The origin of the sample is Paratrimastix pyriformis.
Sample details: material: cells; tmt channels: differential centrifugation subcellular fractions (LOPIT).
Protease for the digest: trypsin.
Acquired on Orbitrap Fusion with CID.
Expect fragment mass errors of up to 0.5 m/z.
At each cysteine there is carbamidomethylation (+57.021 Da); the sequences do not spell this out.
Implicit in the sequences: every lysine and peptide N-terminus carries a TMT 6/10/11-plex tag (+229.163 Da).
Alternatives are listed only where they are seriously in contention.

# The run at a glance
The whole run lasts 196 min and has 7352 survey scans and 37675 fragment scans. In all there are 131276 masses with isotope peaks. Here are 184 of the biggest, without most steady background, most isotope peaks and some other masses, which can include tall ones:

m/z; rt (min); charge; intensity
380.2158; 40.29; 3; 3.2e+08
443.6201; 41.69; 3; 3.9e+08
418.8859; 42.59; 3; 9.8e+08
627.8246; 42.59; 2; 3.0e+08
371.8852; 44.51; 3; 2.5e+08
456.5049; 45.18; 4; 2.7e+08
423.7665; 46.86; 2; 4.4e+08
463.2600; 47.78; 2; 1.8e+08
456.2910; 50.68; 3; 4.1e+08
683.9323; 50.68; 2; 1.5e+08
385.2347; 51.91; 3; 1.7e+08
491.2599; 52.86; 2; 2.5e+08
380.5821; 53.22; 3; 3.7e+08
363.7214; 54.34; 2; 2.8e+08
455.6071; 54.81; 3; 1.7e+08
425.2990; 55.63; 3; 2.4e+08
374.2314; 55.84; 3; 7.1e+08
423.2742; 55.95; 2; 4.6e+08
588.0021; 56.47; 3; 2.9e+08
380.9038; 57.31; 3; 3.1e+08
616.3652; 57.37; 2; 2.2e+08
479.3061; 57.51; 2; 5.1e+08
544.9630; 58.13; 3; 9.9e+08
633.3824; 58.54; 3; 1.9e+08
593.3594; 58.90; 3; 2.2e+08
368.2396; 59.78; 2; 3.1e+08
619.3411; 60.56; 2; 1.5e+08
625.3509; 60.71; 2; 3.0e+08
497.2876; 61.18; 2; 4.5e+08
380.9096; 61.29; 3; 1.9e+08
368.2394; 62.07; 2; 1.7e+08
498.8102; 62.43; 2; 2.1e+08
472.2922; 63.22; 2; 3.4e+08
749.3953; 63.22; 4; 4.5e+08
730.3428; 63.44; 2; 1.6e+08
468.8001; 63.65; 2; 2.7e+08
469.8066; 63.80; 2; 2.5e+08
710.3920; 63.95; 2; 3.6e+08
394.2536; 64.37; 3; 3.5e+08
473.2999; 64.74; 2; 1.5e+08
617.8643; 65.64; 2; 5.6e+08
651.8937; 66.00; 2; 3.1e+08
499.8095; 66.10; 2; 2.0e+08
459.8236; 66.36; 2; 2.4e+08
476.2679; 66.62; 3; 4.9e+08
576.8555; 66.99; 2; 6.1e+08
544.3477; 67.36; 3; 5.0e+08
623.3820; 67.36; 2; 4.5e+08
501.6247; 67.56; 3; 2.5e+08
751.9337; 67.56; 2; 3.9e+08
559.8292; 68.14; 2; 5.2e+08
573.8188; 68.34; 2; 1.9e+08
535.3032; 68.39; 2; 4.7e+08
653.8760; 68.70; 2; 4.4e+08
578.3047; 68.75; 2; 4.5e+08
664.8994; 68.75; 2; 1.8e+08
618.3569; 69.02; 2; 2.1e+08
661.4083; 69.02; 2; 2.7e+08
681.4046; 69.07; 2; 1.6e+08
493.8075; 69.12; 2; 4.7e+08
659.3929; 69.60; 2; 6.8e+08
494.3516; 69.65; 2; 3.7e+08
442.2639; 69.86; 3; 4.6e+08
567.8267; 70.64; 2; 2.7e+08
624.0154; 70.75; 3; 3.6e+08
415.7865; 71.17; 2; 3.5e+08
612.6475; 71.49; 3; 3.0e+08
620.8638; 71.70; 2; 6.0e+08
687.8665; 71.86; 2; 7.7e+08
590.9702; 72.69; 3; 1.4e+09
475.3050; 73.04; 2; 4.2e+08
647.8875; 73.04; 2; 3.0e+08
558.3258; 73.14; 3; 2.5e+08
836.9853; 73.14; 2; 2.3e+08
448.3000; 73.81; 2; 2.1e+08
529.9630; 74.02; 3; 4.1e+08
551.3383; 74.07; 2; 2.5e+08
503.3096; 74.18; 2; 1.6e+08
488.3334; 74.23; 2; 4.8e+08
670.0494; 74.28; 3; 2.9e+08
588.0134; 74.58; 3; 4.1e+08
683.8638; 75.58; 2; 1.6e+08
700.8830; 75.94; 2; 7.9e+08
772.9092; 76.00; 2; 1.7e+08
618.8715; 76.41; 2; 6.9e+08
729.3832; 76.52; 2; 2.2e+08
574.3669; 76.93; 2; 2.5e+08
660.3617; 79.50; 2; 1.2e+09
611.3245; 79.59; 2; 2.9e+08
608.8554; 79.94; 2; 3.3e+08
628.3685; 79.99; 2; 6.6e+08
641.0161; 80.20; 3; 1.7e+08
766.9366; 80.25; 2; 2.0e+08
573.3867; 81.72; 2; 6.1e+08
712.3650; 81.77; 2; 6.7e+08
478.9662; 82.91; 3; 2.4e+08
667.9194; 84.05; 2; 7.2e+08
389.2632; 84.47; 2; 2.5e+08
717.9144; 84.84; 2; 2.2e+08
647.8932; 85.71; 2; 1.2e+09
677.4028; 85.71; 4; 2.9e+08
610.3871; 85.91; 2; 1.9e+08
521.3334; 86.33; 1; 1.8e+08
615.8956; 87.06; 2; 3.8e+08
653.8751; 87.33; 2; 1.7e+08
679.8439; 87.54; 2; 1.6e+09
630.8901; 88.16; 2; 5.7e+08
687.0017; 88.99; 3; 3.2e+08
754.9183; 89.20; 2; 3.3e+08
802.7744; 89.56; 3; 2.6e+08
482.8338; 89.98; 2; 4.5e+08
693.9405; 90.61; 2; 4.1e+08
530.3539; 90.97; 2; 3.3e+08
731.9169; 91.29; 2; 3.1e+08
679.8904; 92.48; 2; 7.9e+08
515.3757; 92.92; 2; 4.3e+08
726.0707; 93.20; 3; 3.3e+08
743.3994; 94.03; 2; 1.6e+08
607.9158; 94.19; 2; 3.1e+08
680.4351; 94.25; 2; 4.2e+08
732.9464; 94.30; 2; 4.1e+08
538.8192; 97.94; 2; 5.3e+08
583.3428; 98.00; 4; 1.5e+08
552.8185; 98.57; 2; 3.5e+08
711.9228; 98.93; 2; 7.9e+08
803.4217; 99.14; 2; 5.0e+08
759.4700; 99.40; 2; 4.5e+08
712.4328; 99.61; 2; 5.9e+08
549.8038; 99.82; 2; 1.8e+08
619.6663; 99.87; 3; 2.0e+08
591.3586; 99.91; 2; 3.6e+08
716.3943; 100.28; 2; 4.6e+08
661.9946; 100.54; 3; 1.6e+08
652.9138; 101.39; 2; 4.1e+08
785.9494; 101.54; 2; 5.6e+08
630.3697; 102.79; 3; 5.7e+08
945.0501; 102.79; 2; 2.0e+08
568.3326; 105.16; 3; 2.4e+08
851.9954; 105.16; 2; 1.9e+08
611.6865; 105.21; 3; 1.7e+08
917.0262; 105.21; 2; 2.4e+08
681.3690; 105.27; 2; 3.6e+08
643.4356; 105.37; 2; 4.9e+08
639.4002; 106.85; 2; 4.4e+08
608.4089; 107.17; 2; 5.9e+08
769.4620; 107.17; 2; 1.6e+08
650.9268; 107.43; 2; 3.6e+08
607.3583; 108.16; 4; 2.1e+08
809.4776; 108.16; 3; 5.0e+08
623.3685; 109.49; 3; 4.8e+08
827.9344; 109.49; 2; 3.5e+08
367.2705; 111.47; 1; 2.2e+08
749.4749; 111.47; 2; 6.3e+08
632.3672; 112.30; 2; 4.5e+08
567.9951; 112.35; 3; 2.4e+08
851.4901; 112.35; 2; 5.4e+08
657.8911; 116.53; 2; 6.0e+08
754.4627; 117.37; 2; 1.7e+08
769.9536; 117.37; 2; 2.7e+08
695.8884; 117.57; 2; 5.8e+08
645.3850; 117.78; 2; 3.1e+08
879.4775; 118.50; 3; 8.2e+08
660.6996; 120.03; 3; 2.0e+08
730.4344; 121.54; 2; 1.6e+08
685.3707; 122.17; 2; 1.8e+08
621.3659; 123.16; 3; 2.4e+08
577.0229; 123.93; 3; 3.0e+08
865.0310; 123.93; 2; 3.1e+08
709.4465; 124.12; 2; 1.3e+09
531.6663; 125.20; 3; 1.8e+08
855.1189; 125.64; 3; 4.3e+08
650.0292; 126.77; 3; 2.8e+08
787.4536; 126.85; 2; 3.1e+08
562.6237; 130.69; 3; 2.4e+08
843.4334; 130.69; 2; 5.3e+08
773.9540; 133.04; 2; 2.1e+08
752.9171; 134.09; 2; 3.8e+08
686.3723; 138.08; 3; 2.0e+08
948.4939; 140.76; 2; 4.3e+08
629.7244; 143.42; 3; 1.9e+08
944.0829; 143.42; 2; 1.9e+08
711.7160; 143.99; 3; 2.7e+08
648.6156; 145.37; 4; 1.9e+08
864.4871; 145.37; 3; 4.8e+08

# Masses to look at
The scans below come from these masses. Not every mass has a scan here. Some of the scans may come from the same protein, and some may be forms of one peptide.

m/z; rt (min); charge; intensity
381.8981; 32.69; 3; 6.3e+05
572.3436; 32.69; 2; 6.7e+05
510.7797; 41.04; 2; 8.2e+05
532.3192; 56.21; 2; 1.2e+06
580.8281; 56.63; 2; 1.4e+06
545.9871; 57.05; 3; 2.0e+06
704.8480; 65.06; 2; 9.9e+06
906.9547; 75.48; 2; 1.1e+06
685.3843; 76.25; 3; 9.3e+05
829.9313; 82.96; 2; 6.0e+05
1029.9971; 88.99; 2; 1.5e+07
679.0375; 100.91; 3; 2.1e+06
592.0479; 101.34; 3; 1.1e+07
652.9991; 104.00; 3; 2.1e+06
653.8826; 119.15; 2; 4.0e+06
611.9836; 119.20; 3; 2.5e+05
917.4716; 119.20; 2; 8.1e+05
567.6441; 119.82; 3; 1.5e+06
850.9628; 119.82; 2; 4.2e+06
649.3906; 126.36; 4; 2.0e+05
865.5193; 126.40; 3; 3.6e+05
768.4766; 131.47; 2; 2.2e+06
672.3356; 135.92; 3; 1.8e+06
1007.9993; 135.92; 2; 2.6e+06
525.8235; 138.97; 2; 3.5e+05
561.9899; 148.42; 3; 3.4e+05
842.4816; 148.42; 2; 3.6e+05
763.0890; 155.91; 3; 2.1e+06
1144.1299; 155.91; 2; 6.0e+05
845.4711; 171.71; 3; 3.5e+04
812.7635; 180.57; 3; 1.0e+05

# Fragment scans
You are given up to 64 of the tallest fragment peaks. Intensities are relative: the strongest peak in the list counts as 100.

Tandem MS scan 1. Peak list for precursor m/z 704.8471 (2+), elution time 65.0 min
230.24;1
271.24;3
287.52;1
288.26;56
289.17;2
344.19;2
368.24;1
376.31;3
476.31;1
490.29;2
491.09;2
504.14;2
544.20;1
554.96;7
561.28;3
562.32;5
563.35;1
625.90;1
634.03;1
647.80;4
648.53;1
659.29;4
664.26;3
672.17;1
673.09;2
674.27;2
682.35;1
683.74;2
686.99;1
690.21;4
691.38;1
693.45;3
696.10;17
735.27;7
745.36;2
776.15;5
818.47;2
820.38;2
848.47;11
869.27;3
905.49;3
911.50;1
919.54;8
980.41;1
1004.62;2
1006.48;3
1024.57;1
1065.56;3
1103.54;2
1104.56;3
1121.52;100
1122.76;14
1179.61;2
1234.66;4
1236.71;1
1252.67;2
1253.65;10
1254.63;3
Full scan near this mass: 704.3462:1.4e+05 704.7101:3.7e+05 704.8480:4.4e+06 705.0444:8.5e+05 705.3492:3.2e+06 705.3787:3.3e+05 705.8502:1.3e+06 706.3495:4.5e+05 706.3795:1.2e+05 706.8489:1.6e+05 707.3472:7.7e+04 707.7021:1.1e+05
Suggested sequence: NCCAIASDLR, 0.99
From: Proteasome subunit beta type-3 (PAPYR_2244, A0ABQ8UPX2)
Marked peaks:
271.24 y2-NH3
288.26 y2
344.19 b1
490.29 y4
504.14 b2
561.28 y5
664.26 b3
696.10 precursor-H2O(2+)
735.27 b4
745.36 y7
848.47 b5
905.49 y8
919.54 b6
1006.48 b7
1065.56 y9
1103.54 b8-H2O
1104.56 b8-NH3
1121.52 b8
1234.66 b9

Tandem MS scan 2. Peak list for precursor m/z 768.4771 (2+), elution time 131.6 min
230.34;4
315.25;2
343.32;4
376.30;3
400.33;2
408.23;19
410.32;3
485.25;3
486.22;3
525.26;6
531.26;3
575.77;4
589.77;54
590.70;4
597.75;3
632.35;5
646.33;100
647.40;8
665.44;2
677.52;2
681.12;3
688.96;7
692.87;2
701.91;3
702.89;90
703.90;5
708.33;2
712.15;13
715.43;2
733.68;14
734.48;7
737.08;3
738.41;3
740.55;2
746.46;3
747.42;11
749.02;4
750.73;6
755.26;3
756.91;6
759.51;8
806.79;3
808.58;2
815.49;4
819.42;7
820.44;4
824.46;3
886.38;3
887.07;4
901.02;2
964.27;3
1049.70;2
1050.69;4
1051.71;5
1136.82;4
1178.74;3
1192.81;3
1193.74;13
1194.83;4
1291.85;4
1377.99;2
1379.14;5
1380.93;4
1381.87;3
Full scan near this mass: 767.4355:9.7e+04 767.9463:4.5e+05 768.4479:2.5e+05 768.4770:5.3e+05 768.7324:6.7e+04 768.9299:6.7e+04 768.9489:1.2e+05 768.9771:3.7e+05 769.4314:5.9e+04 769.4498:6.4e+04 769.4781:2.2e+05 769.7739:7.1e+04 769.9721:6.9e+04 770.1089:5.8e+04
Suggested sequence: no confident match

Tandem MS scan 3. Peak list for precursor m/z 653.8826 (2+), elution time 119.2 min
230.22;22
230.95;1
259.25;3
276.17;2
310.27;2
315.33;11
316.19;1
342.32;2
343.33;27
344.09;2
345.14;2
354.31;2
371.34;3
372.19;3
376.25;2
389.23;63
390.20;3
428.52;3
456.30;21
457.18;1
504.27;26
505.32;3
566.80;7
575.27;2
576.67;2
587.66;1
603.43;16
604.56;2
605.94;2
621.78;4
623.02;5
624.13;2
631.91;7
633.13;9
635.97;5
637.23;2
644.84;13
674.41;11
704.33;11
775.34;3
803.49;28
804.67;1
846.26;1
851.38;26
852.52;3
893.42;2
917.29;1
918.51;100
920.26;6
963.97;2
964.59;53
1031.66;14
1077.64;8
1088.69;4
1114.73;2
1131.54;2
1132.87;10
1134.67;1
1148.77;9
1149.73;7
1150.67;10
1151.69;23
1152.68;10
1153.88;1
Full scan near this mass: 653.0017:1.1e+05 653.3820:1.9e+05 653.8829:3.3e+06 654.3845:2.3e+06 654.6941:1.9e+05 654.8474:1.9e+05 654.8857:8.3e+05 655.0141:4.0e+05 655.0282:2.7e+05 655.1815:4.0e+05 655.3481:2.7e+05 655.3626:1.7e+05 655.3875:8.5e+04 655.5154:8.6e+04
Suggested sequence: ILFAEDLTR, 0.99
From: Vacuolar protein sorting-associated protein 11 homolog (PAPYR_4711, A0ABQ8UJK0)
Marked peaks:
259.25 y2-NH3
276.17 y2
315.33 a1
343.33 b1
371.34 y3-H2O
389.23 y3
390.20 y3 M+1
456.30 b2
457.18 b2 M+1
504.27 y4
505.32 y4 M+1
603.43 b3
604.56 b3 M+1
644.84 precursor-H2O(2+)
674.41 b4
704.33 y6
803.49 b5
804.67 b5 M+1
851.38 y7
852.52 y7 M+1
918.51 b6
964.59 y8
1031.66 b7
1114.73 b8-H2O

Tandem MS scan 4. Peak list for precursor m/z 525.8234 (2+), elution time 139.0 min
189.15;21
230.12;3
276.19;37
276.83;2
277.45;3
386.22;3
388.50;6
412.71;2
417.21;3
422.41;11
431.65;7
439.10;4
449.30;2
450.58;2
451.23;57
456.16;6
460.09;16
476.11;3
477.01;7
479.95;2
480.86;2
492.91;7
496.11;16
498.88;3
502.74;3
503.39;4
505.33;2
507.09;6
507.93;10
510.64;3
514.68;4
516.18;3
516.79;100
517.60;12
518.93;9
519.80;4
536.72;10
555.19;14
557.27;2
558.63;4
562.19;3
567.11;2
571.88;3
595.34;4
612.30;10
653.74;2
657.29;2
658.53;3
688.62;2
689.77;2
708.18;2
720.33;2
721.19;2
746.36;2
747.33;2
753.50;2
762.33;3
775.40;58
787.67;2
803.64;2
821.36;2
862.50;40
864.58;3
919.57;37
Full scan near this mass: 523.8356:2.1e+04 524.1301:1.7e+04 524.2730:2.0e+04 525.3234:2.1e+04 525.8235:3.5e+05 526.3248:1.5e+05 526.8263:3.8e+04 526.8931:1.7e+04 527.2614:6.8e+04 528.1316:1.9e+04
Suggested sequence: ILVGYSGL, 0.99
From: Proteasome subunit beta type-3 (PAPYR_2244, A0ABQ8UPX2)
Marked peaks:
189.15 y2
276.19 y3
439.10 y4
456.16 b2
496.11 y5
516.79 precursor-H2O(2+)
555.19 b3
612.30 b4
775.40 b5
862.50 b6
919.57 b7

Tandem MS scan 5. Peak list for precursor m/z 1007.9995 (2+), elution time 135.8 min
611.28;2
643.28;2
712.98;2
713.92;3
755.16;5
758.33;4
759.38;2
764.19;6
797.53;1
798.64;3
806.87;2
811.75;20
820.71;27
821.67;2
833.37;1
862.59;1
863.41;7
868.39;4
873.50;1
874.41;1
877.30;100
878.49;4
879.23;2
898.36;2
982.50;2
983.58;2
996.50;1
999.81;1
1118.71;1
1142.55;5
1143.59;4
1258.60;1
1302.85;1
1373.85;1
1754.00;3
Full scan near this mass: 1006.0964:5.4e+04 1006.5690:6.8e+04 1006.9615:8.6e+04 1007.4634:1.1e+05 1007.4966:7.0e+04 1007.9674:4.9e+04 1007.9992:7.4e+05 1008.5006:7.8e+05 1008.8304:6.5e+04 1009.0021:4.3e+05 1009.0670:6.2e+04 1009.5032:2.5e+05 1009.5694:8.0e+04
Suggested sequence: QWVDSHCPGETLIPF, 0.99
From: Obg-like ATPase 1 (PAPYR_10130, A0ABQ8U9G6)
Marked peaks:
643.28 b3
811.75 b12-H2O(2+) or b12-NH3(2+)
820.71 b12(2+) or y14-H2O(2+)
877.30 b13(2+)
1142.55 b7
1143.59 b7 M+1

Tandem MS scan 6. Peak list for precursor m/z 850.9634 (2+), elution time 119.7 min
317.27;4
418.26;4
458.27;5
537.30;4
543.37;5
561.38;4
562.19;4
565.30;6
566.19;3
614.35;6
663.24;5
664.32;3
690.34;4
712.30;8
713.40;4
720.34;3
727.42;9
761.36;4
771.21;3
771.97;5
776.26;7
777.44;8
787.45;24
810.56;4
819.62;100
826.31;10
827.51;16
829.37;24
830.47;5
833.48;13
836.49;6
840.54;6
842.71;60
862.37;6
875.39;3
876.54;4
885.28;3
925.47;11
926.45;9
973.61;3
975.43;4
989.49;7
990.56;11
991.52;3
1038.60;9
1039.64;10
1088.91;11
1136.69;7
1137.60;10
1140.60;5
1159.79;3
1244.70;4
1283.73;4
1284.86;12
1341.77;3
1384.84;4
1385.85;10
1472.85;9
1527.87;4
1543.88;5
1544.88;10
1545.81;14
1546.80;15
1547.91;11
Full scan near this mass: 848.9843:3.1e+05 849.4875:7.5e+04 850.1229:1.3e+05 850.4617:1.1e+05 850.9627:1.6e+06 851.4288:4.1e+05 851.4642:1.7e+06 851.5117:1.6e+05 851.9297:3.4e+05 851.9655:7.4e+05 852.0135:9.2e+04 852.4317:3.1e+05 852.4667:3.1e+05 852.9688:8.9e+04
Suggested sequence: STFFNVLTNSSVR, 0.99
From: Obg-like ATPase 1 (PAPYR_10130, A0ABQ8U9G6)
Marked peaks:
317.27 b1
418.26 b2
537.30 a3
562.19 y5
565.30 b3
663.24 y6
664.32 y6 M+1
712.30 b4
713.40 b4 M+1
776.26 y7
826.31 b5
875.39 y8
925.47 b6
989.49 y9
1038.60 b7
1136.69 y10
1283.73 y11
1384.84 y12

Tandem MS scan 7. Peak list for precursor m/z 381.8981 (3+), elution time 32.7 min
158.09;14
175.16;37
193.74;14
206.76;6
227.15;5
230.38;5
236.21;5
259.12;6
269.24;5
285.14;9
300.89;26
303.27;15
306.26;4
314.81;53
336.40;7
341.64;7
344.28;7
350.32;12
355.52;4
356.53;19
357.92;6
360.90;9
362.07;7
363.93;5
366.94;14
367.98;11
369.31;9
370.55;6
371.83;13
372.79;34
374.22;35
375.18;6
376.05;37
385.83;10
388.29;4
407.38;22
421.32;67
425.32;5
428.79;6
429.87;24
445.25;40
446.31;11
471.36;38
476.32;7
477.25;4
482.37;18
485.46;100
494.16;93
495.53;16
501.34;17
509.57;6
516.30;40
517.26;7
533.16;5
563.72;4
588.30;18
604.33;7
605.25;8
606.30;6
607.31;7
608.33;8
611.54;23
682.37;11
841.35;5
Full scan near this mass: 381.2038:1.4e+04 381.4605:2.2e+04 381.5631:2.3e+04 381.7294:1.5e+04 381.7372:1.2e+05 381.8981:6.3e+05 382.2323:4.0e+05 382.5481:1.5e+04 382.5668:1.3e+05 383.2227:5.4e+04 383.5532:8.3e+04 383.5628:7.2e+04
Suggested sequence: RLEAAAQR, 0.99
From: FPL domain-containing protein (PAPYR_1333, A0ABQ8UUV5)
Marked peaks:
158.09 y1-NH3
175.16 y1
193.74 b1(2+)
285.14 y2-H2O
303.27 y2
314.81 b3(2+)
350.32 b4(2+)
374.22 y3
375.18 y3 M+1
376.05 precursor-H2O(3+)
385.83 b5(2+)
421.32 b6(2+)
445.25 y4
446.31 y4 M+1
471.36 a2
482.37 b2-NH3
485.46 b7(2+)
516.30 y5
517.26 y5 M+1

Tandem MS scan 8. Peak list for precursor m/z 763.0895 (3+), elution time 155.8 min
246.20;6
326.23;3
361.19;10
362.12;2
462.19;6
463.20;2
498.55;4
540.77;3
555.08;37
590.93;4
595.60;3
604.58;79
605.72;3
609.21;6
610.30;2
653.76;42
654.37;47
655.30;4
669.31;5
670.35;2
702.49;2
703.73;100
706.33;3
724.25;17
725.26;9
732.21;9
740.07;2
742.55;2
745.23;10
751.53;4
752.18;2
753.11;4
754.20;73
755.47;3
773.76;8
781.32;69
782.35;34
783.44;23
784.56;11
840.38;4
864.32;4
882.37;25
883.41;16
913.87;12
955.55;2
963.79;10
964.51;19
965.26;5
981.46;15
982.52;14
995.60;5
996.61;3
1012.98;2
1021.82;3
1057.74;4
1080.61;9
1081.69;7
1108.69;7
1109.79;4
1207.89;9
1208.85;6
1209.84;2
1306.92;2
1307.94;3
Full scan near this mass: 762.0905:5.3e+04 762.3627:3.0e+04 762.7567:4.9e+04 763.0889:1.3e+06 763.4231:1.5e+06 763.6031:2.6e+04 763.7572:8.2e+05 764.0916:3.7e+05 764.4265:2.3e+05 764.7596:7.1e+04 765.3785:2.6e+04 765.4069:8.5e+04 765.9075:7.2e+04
Suggested sequence: VNLLNPDLVVVTGDFTDAR, 0.99
From: Integral membrane protein (PAPYR_7005, A0ABQ8UE34)
Marked peaks:
246.20 y2
361.19 y3
362.12 y3 M+1
462.19 y4
463.20 y4 M+1
540.77 y10(2+)
555.08 b8(2+)
604.58 b9(2+)
609.21 y5
610.30 y5 M+1
654.37 b10(2+)
669.31 b4
670.35 b4 M+1
703.73 b11(2+)
706.33 y6-H2O
724.25 y6
725.26 y6 M+1
745.23 b12-H2O(2+)
753.11 y14(2+)
754.20 b12(2+)
755.47 a5
781.32 y7
782.35 y7 M+1
864.32 y8-H2O
882.37 y8
883.41 y8 M+1
913.87 b15(2+) or y17-H2O(2+)
963.79 b16(2+)
981.46 y9
995.60 b7
996.61 b7 M+1
1080.61 y10 or a8
1108.69 b8
1109.79 b8 M+1
1207.89 b9
1208.85 b9 M+1
1306.92 b10

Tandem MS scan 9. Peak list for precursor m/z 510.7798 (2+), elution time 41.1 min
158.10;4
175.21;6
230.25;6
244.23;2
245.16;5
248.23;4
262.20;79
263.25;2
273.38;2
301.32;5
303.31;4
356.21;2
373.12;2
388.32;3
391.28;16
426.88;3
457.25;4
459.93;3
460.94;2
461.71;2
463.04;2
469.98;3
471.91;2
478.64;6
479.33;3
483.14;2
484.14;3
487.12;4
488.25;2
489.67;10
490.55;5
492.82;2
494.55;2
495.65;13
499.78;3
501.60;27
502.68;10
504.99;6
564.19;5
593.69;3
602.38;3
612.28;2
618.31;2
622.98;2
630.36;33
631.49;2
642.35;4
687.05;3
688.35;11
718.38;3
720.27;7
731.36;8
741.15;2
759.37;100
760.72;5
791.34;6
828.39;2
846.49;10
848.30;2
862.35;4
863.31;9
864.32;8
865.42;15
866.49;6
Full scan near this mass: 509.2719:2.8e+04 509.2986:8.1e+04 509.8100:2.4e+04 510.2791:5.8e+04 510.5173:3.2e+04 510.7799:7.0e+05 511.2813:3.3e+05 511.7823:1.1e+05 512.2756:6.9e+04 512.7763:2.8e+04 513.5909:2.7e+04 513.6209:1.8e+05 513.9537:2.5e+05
Suggested sequence: ASLEESR, 0.99
From: Vacuolar protein sorting-associated protein 11 homolog (PAPYR_4711, A0ABQ8UJK0)
Marked peaks:
158.10 y1-NH3
175.21 y1
245.16 y2-NH3
262.20 y2
301.32 b1
388.32 b2
391.28 y3
602.38 a4
630.36 b4
631.49 b4 M+1
731.36 a5
759.37 b5
828.39 b6-H2O
846.49 b6

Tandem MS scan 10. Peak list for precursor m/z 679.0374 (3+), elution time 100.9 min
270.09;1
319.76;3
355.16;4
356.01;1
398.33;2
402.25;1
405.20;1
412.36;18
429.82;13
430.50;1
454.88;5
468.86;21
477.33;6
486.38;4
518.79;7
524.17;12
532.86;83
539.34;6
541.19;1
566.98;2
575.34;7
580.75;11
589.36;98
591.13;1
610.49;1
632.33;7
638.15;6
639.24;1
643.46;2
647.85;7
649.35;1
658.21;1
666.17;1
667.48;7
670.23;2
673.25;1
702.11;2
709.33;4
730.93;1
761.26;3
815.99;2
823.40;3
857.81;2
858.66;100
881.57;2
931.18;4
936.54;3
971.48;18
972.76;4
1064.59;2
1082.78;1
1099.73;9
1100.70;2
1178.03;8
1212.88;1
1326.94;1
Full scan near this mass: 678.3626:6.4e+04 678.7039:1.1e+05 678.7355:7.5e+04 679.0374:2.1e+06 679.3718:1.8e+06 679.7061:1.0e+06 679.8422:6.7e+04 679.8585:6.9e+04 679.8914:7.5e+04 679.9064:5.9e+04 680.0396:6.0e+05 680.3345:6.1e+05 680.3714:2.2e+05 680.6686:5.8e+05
Suggested sequence: GDHVANLQLPEGGLMVR, 0.99
From: Uncharacterized protein (PAPYR_4652, A0ABQ8UKL3)
Marked peaks:
319.76 b4(2+)
355.16 b5(2+)
412.36 b6(2+)
429.82 y8(2+)
468.86 b7(2+)
477.33 y9-H2O(2+)
486.38 y9(2+)
524.17 b8-H2O(2+) or b8-NH3(2+)
532.86 b8(2+)
539.34 b3
575.34 y5
580.75 b9-H2O(2+) or b9-NH3(2+)
589.36 b9(2+)
632.33 y6
709.33 b5
761.26 y7
823.40 b6
858.66 y8
931.18 b16(2+)
936.54 b7
971.48 y9
1064.59 b8
1099.73 y10
1100.70 y10 M+1

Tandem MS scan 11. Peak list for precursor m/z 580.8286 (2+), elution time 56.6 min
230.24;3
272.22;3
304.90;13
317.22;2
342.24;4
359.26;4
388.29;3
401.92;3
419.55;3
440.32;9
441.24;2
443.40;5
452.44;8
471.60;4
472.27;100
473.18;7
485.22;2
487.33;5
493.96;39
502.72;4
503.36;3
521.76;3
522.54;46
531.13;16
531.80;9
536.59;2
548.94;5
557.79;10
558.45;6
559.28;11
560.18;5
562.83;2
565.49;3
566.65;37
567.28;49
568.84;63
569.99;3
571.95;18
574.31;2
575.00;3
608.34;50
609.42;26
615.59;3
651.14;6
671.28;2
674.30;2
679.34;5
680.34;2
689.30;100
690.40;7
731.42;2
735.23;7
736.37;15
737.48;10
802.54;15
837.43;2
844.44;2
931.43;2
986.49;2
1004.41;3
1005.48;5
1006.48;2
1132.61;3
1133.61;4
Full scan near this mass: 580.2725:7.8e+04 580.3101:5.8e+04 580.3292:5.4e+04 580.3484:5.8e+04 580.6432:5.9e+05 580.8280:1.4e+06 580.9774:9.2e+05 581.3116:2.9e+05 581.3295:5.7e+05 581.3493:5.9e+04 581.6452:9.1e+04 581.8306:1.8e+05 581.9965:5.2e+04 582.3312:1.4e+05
Suggested sequence: SAVSDLPSR, 0.85
From: MCM OB domain-containing protein (PAPYR_488, A0ABQ8UVM3)
Marked peaks:
317.22 b1
342.24 y3-NH3
359.26 y3
388.29 b2
472.27 y4
473.18 y4 M+1
487.33 b3
571.95 precursor-H2O(2+)
574.31 b4
671.28 b5-H2O
674.30 y6
689.30 b5
690.40 b5 M+1
802.54 b6
844.44 y8
986.49 b8

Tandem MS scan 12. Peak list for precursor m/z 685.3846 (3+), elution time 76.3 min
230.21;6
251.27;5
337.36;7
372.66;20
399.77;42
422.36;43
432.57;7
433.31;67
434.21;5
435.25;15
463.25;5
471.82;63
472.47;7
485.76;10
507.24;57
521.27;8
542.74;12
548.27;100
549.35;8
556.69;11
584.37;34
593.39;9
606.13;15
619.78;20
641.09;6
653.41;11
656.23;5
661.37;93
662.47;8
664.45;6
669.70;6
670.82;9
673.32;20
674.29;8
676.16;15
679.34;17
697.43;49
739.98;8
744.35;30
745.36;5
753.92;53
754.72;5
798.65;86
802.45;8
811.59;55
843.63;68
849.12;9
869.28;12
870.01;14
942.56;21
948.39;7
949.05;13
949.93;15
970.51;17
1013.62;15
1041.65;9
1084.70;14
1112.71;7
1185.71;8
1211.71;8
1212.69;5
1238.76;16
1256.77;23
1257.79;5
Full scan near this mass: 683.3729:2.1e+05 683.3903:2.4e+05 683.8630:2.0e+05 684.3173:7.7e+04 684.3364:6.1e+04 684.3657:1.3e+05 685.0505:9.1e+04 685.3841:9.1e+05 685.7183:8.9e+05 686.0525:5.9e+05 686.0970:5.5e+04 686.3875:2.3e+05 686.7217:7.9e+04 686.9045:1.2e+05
Suggested sequence: QSNNAVVAATAHLDGK, 0.99
From: Uncharacterized protein (PAPYR_4652, A0ABQ8UKL3)
Marked peaks:
372.66 b5(2+)
399.77 y5(2+)
422.36 b6(2+)
433.31 y2
434.21 y2 M+1
435.25 y6(2+)
471.82 b7(2+)
485.76 y7(2+)
507.24 b8(2+)
521.27 y8(2+)
542.74 b9(2+)
548.27 y3
549.35 y3 M+1
556.69 y9(2+)
584.37 b10-H2O(2+)
593.39 b10(2+)
619.78 b11-H2O(2+)
661.37 y4
662.47 y4 M+1
673.32 b4
674.29 b4 M+1
679.34 precursor-H2O(3+)
697.43 b12(2+)
744.35 b5
745.36 b5 M+1
753.92 b13(2+)
798.65 y5
802.45 b14-H2O(2+)
811.59 b14(2+)
843.63 b6
849.12 y15(2+)
869.28 y6
942.56 b7
970.51 y7
1013.62 b8
1041.65 y8
1084.70 b9
1112.71 y9
1185.71 b10
1211.71 y10
1212.69 y10 M+1
1238.76 b11-H2O
1256.77 b11
1257.79 b11 M+1

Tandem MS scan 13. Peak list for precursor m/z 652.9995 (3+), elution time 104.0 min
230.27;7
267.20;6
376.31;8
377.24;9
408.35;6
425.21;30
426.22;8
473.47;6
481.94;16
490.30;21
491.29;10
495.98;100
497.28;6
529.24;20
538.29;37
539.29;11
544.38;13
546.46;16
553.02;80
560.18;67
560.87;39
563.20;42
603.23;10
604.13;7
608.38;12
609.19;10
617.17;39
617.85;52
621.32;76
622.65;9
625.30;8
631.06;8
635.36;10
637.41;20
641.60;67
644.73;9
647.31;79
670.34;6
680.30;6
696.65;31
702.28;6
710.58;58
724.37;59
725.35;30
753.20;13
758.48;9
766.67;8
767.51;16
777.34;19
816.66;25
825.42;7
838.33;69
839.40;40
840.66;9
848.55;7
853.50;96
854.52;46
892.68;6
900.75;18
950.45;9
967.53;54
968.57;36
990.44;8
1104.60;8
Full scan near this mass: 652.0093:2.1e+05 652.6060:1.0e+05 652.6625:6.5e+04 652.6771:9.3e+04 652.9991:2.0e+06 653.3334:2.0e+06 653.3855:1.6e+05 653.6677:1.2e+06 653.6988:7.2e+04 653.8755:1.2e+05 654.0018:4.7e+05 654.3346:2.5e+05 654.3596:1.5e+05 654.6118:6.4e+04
Suggested sequence: FLYAEHENWIYSR, 0.99
From: FAR-17a/AIG1-like protein (PAPYR_8884, A0ABQ8UB86)
Marked peaks:
377.24 b1
425.21 y3
426.22 y3 M+1
490.30 b2
495.98 b6(2+)
538.29 y4
539.29 y4 M+1
553.02 y8(2+)
560.18 b7(2+)
608.38 b8-H2O(2+) or y9-H2O(2+)
617.17 y9(2+) or b8(2+)
625.30 a3
635.36 b3-H2O
647.31 precursor-H2O(3+)
710.58 b9(2+)
724.37 y5 or b4
825.42 a5
838.33 y6
839.40 y6 M+1
848.55 b11(2+)
853.50 b5
854.52 b5 M+1
950.45 y7-NH3
967.53 y7
968.57 y7 M+1
990.44 b6
1104.60 y8

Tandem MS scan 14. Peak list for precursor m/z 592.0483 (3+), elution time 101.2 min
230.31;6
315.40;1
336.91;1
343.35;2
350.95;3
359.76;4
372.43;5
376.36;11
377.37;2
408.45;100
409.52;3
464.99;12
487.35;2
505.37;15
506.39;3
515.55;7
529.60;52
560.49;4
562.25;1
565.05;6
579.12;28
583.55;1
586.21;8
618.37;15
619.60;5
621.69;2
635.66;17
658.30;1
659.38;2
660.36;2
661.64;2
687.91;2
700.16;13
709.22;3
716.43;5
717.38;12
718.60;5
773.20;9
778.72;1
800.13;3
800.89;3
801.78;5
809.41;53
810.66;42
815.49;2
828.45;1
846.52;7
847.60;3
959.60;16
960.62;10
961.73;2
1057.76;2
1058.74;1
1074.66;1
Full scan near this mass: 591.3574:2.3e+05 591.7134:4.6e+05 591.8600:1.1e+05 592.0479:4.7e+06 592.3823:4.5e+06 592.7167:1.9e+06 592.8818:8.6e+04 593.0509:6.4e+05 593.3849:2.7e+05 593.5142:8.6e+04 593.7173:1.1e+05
Suggested sequence: LKDIEVLEK, 0.99
From: Obg-like ATPase 1 (PAPYR_10130, A0ABQ8U9G6)
Marked peaks:
343.35 b1
376.36 y1
377.37 y1 M+1
408.45 b3(2+)
464.99 b4(2+)
505.37 y2
506.39 y2 M+1
529.60 b5(2+)
579.12 b6(2+)
618.37 y3
635.66 b7(2+)
700.16 b8(2+)
716.43 y8(2+)
717.38 y4
815.49 b3
846.52 y5
847.60 y5 M+1
959.60 y6
960.62 y6 M+1
1057.76 b5
1058.74 b5 M+1
1074.66 y7

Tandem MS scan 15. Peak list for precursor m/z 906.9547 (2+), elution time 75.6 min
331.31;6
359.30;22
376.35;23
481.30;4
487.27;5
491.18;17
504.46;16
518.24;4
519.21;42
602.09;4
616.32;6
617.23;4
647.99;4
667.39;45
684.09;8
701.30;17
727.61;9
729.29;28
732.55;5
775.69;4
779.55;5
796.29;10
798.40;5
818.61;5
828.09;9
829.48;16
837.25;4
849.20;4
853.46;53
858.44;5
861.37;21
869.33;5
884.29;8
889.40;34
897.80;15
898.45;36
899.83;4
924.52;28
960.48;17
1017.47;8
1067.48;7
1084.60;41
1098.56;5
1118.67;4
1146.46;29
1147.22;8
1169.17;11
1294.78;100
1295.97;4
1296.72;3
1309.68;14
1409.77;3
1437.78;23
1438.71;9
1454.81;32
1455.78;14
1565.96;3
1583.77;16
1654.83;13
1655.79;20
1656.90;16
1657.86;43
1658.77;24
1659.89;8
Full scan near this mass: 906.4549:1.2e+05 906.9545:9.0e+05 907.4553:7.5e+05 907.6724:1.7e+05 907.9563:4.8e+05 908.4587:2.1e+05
Suggested sequence: ECPICAGEYQK, 0.99
From: Vacuolar protein sorting-associated protein 11 homolog (PAPYR_4711, A0ABQ8UJK0)
Marked peaks:
331.31 a1
359.30 b1
376.35 y1
487.27 y2-NH3
491.18 a2
504.46 y2
519.21 b2
616.32 b3
647.99 y9(2+)
667.39 y3
701.30 a4
729.29 b4
779.55 y4-NH3
796.29 y4
853.46 y5
861.37 a5
889.40 b5
897.80 precursor-H2O(2+)
924.52 y6
960.48 b6
1017.47 b7
1067.48 y7-NH3
1084.60 y7
1118.67 a8
1146.46 b8
1294.78 y9
1295.97 y9 M+1
1309.68 b9
1409.77 a10
1437.78 b10 or y10-NH3
1454.81 y10
1455.78 y10 M+1

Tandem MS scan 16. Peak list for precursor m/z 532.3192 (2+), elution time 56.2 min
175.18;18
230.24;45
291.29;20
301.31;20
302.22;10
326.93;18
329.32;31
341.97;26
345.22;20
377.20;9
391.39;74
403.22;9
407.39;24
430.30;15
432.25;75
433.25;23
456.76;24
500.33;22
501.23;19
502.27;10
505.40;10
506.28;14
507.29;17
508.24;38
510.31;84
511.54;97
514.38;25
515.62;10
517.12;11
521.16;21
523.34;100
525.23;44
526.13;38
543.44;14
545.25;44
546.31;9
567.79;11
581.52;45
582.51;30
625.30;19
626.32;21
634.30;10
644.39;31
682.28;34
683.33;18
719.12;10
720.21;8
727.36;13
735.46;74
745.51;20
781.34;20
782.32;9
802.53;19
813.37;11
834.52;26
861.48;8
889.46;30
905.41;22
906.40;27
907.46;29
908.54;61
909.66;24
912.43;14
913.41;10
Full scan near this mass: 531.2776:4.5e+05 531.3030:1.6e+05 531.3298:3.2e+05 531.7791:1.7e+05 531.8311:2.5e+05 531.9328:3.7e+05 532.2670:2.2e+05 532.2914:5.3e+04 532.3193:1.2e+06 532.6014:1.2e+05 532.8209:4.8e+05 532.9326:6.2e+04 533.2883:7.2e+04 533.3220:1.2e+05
Suggested sequence: VTLTTGSR, 0.99
From: Vacuolar protein sorting-associated protein 11 homolog (PAPYR_4711, A0ABQ8UJK0)
Marked peaks:
175.18 y1
301.31 a1
329.32 b1
403.22 y4-NH3
430.30 b2
521.16 y5
523.34 precursor-H2O(2+)
525.23 b3-H2O
543.44 b3
634.30 y6
644.39 b4
735.46 y7
745.51 b5
802.53 b6
889.46 b7

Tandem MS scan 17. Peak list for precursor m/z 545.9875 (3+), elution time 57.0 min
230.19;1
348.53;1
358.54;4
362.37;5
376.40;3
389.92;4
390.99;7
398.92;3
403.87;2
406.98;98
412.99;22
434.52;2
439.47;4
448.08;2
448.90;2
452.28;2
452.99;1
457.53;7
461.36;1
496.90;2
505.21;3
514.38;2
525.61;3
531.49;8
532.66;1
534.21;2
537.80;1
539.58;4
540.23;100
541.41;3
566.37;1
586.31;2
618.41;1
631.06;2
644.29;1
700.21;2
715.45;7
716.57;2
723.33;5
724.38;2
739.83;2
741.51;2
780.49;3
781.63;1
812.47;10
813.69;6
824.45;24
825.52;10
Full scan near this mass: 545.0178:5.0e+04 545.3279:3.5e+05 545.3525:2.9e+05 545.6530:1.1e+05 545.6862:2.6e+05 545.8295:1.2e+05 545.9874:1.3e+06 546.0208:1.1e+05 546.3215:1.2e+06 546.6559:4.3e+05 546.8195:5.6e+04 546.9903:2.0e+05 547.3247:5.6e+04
Suggested sequence: GTPTHTPPLEK, 0.99
From: Integral membrane protein (PAPYR_7005, A0ABQ8UE34)
Marked peaks:
362.37 b5(2+)
406.98 y5(2+)
412.99 b6(2+)
452.28 b7-H2O(2+)
457.53 y6(2+)
505.21 y2
540.23 precursor-H2O(3+)
586.31 b4
715.45 y4
716.57 y4 M+1
723.33 b5
724.38 b5 M+1
812.47 y5
824.45 b6
825.52 b6 M+1

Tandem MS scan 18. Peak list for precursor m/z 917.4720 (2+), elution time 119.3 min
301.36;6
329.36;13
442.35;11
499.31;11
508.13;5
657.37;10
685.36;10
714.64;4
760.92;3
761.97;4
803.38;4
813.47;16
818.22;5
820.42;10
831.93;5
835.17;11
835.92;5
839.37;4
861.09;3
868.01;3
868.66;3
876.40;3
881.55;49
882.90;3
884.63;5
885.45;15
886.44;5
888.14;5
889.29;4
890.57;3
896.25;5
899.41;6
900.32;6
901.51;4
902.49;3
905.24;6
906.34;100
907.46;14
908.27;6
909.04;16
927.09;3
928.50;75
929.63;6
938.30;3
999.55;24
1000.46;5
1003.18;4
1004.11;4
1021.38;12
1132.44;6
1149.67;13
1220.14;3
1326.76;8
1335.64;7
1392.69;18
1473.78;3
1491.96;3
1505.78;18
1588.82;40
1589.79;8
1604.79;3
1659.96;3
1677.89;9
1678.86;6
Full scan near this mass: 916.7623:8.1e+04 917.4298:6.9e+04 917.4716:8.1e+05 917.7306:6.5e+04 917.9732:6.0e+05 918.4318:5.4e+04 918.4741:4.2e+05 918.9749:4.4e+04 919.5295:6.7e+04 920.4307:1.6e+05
Suggested sequence: VLGWQDAPTEFDAR, 0.99
From: tRNA pseudouridylate synthase (PAPYR_3748, A0ABQ8ULG0)
Marked peaks:
301.36 a1
329.36 b1
442.35 b2
499.31 b3
508.13 y4
657.37 a4
685.36 b4
813.47 b5
835.17 y7
906.34 y8
907.46 y8 M+1
928.50 b6
929.63 b6 M+1
999.55 b7
1000.46 b7 M+1
1021.38 y9
1132.44 y10-NH3
1149.67 y10
1326.76 b10
1335.64 y11
1392.69 y12
1473.78 b11
1505.78 y13
1588.82 b12
1589.79 b12 M+1
1659.96 b13

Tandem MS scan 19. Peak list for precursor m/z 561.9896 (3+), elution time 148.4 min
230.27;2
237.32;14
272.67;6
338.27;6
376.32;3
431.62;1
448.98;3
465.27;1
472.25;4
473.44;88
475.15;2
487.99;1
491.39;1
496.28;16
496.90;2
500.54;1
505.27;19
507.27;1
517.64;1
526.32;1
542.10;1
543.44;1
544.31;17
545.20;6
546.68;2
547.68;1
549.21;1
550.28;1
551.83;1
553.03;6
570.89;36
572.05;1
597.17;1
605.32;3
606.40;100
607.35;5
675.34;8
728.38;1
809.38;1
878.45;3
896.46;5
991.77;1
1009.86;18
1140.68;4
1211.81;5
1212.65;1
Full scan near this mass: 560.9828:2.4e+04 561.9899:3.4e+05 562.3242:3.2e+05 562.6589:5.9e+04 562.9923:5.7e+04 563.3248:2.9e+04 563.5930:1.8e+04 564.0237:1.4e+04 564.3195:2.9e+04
Suggested sequence: LGFFDSLMAPK, 0.99
From: FPL domain-containing protein (PAPYR_1333, A0ABQ8UUV5)
Marked peaks:
237.32 y2(2+)
272.67 y3(2+)
338.27 y4(2+)
376.32 y1
448.98 b6(2+)
473.44 y2
505.27 b7(2+)
544.31 y3
545.20 y3 M+1
570.89 b8(2+)
606.40 b9(2+)
675.34 y4
878.45 b6-H2O
896.46 b6
1009.86 b7
1140.68 b8
1211.81 b9
1212.65 b9 M+1

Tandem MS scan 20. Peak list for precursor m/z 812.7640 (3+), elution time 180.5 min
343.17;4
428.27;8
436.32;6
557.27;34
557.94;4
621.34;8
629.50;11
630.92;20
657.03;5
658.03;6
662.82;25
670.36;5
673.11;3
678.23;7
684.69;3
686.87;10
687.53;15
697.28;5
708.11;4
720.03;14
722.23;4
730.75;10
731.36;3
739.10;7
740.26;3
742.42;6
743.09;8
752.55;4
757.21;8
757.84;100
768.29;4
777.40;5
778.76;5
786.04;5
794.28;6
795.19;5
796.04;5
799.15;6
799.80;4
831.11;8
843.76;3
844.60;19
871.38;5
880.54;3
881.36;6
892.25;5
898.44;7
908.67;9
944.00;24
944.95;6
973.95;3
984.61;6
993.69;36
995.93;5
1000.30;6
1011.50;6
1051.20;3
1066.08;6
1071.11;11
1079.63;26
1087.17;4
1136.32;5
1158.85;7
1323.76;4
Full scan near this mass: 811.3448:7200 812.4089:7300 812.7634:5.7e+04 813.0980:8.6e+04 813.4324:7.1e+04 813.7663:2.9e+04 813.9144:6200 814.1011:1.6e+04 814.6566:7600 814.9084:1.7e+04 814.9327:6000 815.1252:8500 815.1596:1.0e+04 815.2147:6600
Suggested sequence: GAASGQGLGNAFLSNIQAVDGIF, 0.60
From: Obg-like ATPase 1 (PAPYR_10130, A0ABQ8U9G6), if the peptide is right
Marked peaks:
557.27 b11(2+)
621.34 y6
630.92 b12(2+)
687.53 b13(2+)
730.75 b14(2+)
844.60 b16(2+)
871.38 b8
908.67 b17(2+)
944.00 b18(2+)
993.69 b19(2+)
1051.20 b20(2+)
1079.63 b21(2+)
1323.76 y12

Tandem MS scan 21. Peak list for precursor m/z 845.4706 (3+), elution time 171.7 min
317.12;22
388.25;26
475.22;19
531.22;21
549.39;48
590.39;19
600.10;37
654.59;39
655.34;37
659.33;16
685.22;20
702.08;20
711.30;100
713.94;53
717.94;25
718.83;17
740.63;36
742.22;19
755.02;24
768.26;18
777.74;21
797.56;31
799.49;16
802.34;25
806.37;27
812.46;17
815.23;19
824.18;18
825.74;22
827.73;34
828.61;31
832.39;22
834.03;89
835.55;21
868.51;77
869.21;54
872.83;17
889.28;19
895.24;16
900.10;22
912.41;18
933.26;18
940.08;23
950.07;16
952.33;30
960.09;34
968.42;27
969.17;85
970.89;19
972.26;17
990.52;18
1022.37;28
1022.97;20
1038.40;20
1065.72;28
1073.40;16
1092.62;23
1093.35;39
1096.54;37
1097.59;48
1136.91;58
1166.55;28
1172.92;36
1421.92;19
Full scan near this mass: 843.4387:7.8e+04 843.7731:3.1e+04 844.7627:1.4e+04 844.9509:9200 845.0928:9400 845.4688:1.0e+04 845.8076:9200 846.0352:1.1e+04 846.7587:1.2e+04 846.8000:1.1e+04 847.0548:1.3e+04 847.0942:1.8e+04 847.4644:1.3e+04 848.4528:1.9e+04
Suggested sequence: unassigned

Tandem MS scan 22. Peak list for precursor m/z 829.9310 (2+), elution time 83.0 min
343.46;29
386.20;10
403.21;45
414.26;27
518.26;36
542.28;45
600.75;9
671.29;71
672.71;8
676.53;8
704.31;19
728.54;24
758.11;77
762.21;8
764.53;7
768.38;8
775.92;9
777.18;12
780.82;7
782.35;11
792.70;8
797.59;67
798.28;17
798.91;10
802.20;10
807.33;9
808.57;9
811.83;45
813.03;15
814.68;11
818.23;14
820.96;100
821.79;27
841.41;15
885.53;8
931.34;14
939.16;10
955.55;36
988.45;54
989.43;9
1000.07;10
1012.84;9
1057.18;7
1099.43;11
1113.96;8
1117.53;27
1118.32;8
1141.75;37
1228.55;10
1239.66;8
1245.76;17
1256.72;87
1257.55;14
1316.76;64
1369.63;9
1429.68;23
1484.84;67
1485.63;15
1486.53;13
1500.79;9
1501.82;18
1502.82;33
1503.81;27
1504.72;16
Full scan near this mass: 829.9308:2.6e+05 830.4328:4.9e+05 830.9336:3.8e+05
Suggested sequence: LAQEGLNGEDLDR, 0.99
From: Heterogeneous nuclear ribonucleoprotein Q (PAPYR_5924, A0ABQ8UK91)
Marked peaks:
343.46 b1
386.20 a2 or y3-NH3
403.21 y3
414.26 b2
518.26 y4
542.28 b3
671.29 b4
704.31 y6
728.54 b5
818.23 y7
820.96 precursor-H2O(2+)
841.41 b6
931.34 y8
955.55 b7
988.45 y9
989.43 y9 M+1
1099.43 y10-H2O
1117.53 y10
1141.75 b9
1228.55 y11-NH3 or a10
1239.66 b10-NH3
1245.76 y11
1256.72 b10
1257.55 b10 M+1
1316.76 y12
1369.63 b11
1484.84 b12

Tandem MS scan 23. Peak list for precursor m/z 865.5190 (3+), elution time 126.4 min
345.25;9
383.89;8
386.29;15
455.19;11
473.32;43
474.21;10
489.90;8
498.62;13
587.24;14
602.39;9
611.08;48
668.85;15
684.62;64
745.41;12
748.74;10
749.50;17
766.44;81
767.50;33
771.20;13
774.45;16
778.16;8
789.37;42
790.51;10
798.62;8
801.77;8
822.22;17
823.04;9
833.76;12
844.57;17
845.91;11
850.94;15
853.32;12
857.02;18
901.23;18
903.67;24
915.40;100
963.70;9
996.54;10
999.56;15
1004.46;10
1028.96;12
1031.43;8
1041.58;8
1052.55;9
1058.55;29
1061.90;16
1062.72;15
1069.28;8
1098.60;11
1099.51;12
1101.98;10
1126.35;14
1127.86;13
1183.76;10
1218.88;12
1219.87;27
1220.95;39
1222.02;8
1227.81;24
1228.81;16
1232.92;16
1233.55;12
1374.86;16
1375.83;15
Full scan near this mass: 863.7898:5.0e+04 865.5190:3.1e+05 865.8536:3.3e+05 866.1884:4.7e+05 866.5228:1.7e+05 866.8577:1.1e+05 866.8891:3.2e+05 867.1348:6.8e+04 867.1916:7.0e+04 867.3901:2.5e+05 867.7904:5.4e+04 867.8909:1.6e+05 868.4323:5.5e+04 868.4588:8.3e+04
Suggested sequence: DLETTPLVEFPKPPVPK, 0.99
From: Major facilitator superfamily permease (PAPYR_4441, A0ABQ8UKE4)
Marked peaks:
345.25 b1
383.89 y5(2+)
473.32 y2
474.21 y2 M+1
587.24 b3
611.08 y7(2+)
684.62 y8(2+)
766.44 y5
767.50 y5 M+1
789.37 b5
790.51 b5 M+1
798.62 y10(2+)
903.67 y12(2+)
915.40 b12(2+)
963.70 b13(2+)
999.56 b7
1061.90 b15(2+)
1069.28 y15(2+)
1098.60 b8
1220.95 y7
1222.02 y7 M+1
1227.81 b9
1228.81 b9 M+1
1374.86 b10
1375.83 b10 M+1

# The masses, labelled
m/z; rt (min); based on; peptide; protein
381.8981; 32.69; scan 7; RLEAAAQR; FPL domain-containing protein (A0ABQ8UUV5)
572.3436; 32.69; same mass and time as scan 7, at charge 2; RLEAAAQR; FPL domain-containing protein (A0ABQ8UUV5)
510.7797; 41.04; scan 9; ASLEESR; Vacuolar protein sorting-associated protein 11 homolog (A0ABQ8UJK0)
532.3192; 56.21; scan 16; VTLTTGSR; Vacuolar protein sorting-associated protein 11 homolog (A0ABQ8UJK0)
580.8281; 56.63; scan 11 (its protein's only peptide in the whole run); SAVSDLPSR; MCM OB domain-containing protein (A0ABQ8UVM3) (rests on one peptide)
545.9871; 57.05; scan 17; GTPTHTPPLEK; Integral membrane protein (A0ABQ8UE34)
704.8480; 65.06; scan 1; NCCAIASDLR; Proteasome subunit beta type-3 (A0ABQ8UPX2)
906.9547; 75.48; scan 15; ECPICAGEYQK; Vacuolar protein sorting-associated protein 11 homolog (A0ABQ8UJK0)
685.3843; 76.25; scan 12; QSNNAVVAATAHLDGK; Uncharacterized protein (A0ABQ8UKL3)
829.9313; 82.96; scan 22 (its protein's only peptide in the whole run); LAQEGLNGEDLDR; Heterogeneous nuclear ribonucleoprotein Q (A0ABQ8UK91) (rests on one peptide)
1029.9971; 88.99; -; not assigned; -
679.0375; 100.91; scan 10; GDHVANLQLPEGGLMVR; Uncharacterized protein (A0ABQ8UKL3)
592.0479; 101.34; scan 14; LKDIEVLEK; Obg-like ATPase 1 (A0ABQ8U9G6)
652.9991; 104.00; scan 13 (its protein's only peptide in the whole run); FLYAEHENWIYSR; FAR-17a/AIG1-like protein (A0ABQ8UB86) (rests on one peptide)
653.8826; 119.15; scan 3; ILFAEDLTR; Vacuolar protein sorting-associated protein 11 homolog (A0ABQ8UJK0)
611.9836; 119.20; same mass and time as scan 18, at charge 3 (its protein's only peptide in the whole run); VLGWQDAPTEFDAR; tRNA pseudouridylate synthase (A0ABQ8ULG0) (rests on one peptide)
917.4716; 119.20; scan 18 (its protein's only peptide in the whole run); VLGWQDAPTEFDAR; tRNA pseudouridylate synthase (A0ABQ8ULG0) (rests on one peptide)
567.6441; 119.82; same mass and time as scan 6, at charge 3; STFFNVLTNSSVR; Obg-like ATPase 1 (A0ABQ8U9G6)
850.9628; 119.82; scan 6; STFFNVLTNSSVR; Obg-like ATPase 1 (A0ABQ8U9G6)
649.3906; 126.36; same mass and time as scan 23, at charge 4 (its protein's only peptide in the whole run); DLETTPLVEFPKPPVPK; Major facilitator superfamily permease (A0ABQ8UKE4) (rests on one peptide)
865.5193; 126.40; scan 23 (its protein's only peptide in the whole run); DLETTPLVEFPKPPVPK; Major facilitator superfamily permease (A0ABQ8UKE4) (rests on one peptide)
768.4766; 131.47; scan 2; not assigned; -
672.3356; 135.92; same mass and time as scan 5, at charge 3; QWVDSHCPGETLIPF; Obg-like ATPase 1 (A0ABQ8U9G6)
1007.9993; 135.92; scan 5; QWVDSHCPGETLIPF; Obg-like ATPase 1 (A0ABQ8U9G6)
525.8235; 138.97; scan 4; ILVGYSGL; Proteasome subunit beta type-3 (A0ABQ8UPX2)
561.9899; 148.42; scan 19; LGFFDSLMAPK; FPL domain-containing protein (A0ABQ8UUV5)
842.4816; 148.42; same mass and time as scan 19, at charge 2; LGFFDSLMAPK; FPL domain-containing protein (A0ABQ8UUV5)
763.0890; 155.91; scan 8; VNLLNPDLVVVTGDFTDAR; Integral membrane protein (A0ABQ8UE34)
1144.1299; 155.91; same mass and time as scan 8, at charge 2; VNLLNPDLVVVTGDFTDAR; Integral membrane protein (A0ABQ8UE34)
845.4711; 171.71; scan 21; not assigned; -
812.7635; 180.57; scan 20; GAASGQGLGNAFLSNIQAVDGIF (uncertain); Obg-like ATPase 1 (A0ABQ8U9G6), if the peptide is right

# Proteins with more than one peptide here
- Scans 1 and 4: 2 peptides of Proteasome subunit beta type-3 (PAPYR_2244, A0ABQ8UPX2). These scans cover residues 19-28 and 49-56 of its 204 residues.
- Scans 3, 9, 15 and 16: 4 peptides of Vacuolar protein sorting-associated protein 11 homolog (PAPYR_4711, A0ABQ8UJK0). These scans cover residues 164-172, 273-280, 361-367 and 949-959 of its 1020 residues.
- Scans 5, 6 and 14: 3 peptides of Obg-like ATPase 1 (PAPYR_10130, A0ABQ8U9G6). These scans cover residues 54-66, 172-180 and 265-279 of its 413 residues. Scan 20 may belong here too.
- Scans 7 and 19: 2 peptides of FPL domain-containing protein (PAPYR_1333, A0ABQ8UUV5). These scans cover residues 4-14 and 900-907 of its 1209 residues.
- Scans 8 and 17: 2 peptides of Integral membrane protein (PAPYR_7005, A0ABQ8UE34). These scans cover residues 176-194 and 212-222 of its 438 residues.
- Scans 10 and 12: 2 peptides of Uncharacterized protein (PAPYR_4652, A0ABQ8UKL3). These scans cover residues 59-74 and 135-151 of its 309 residues.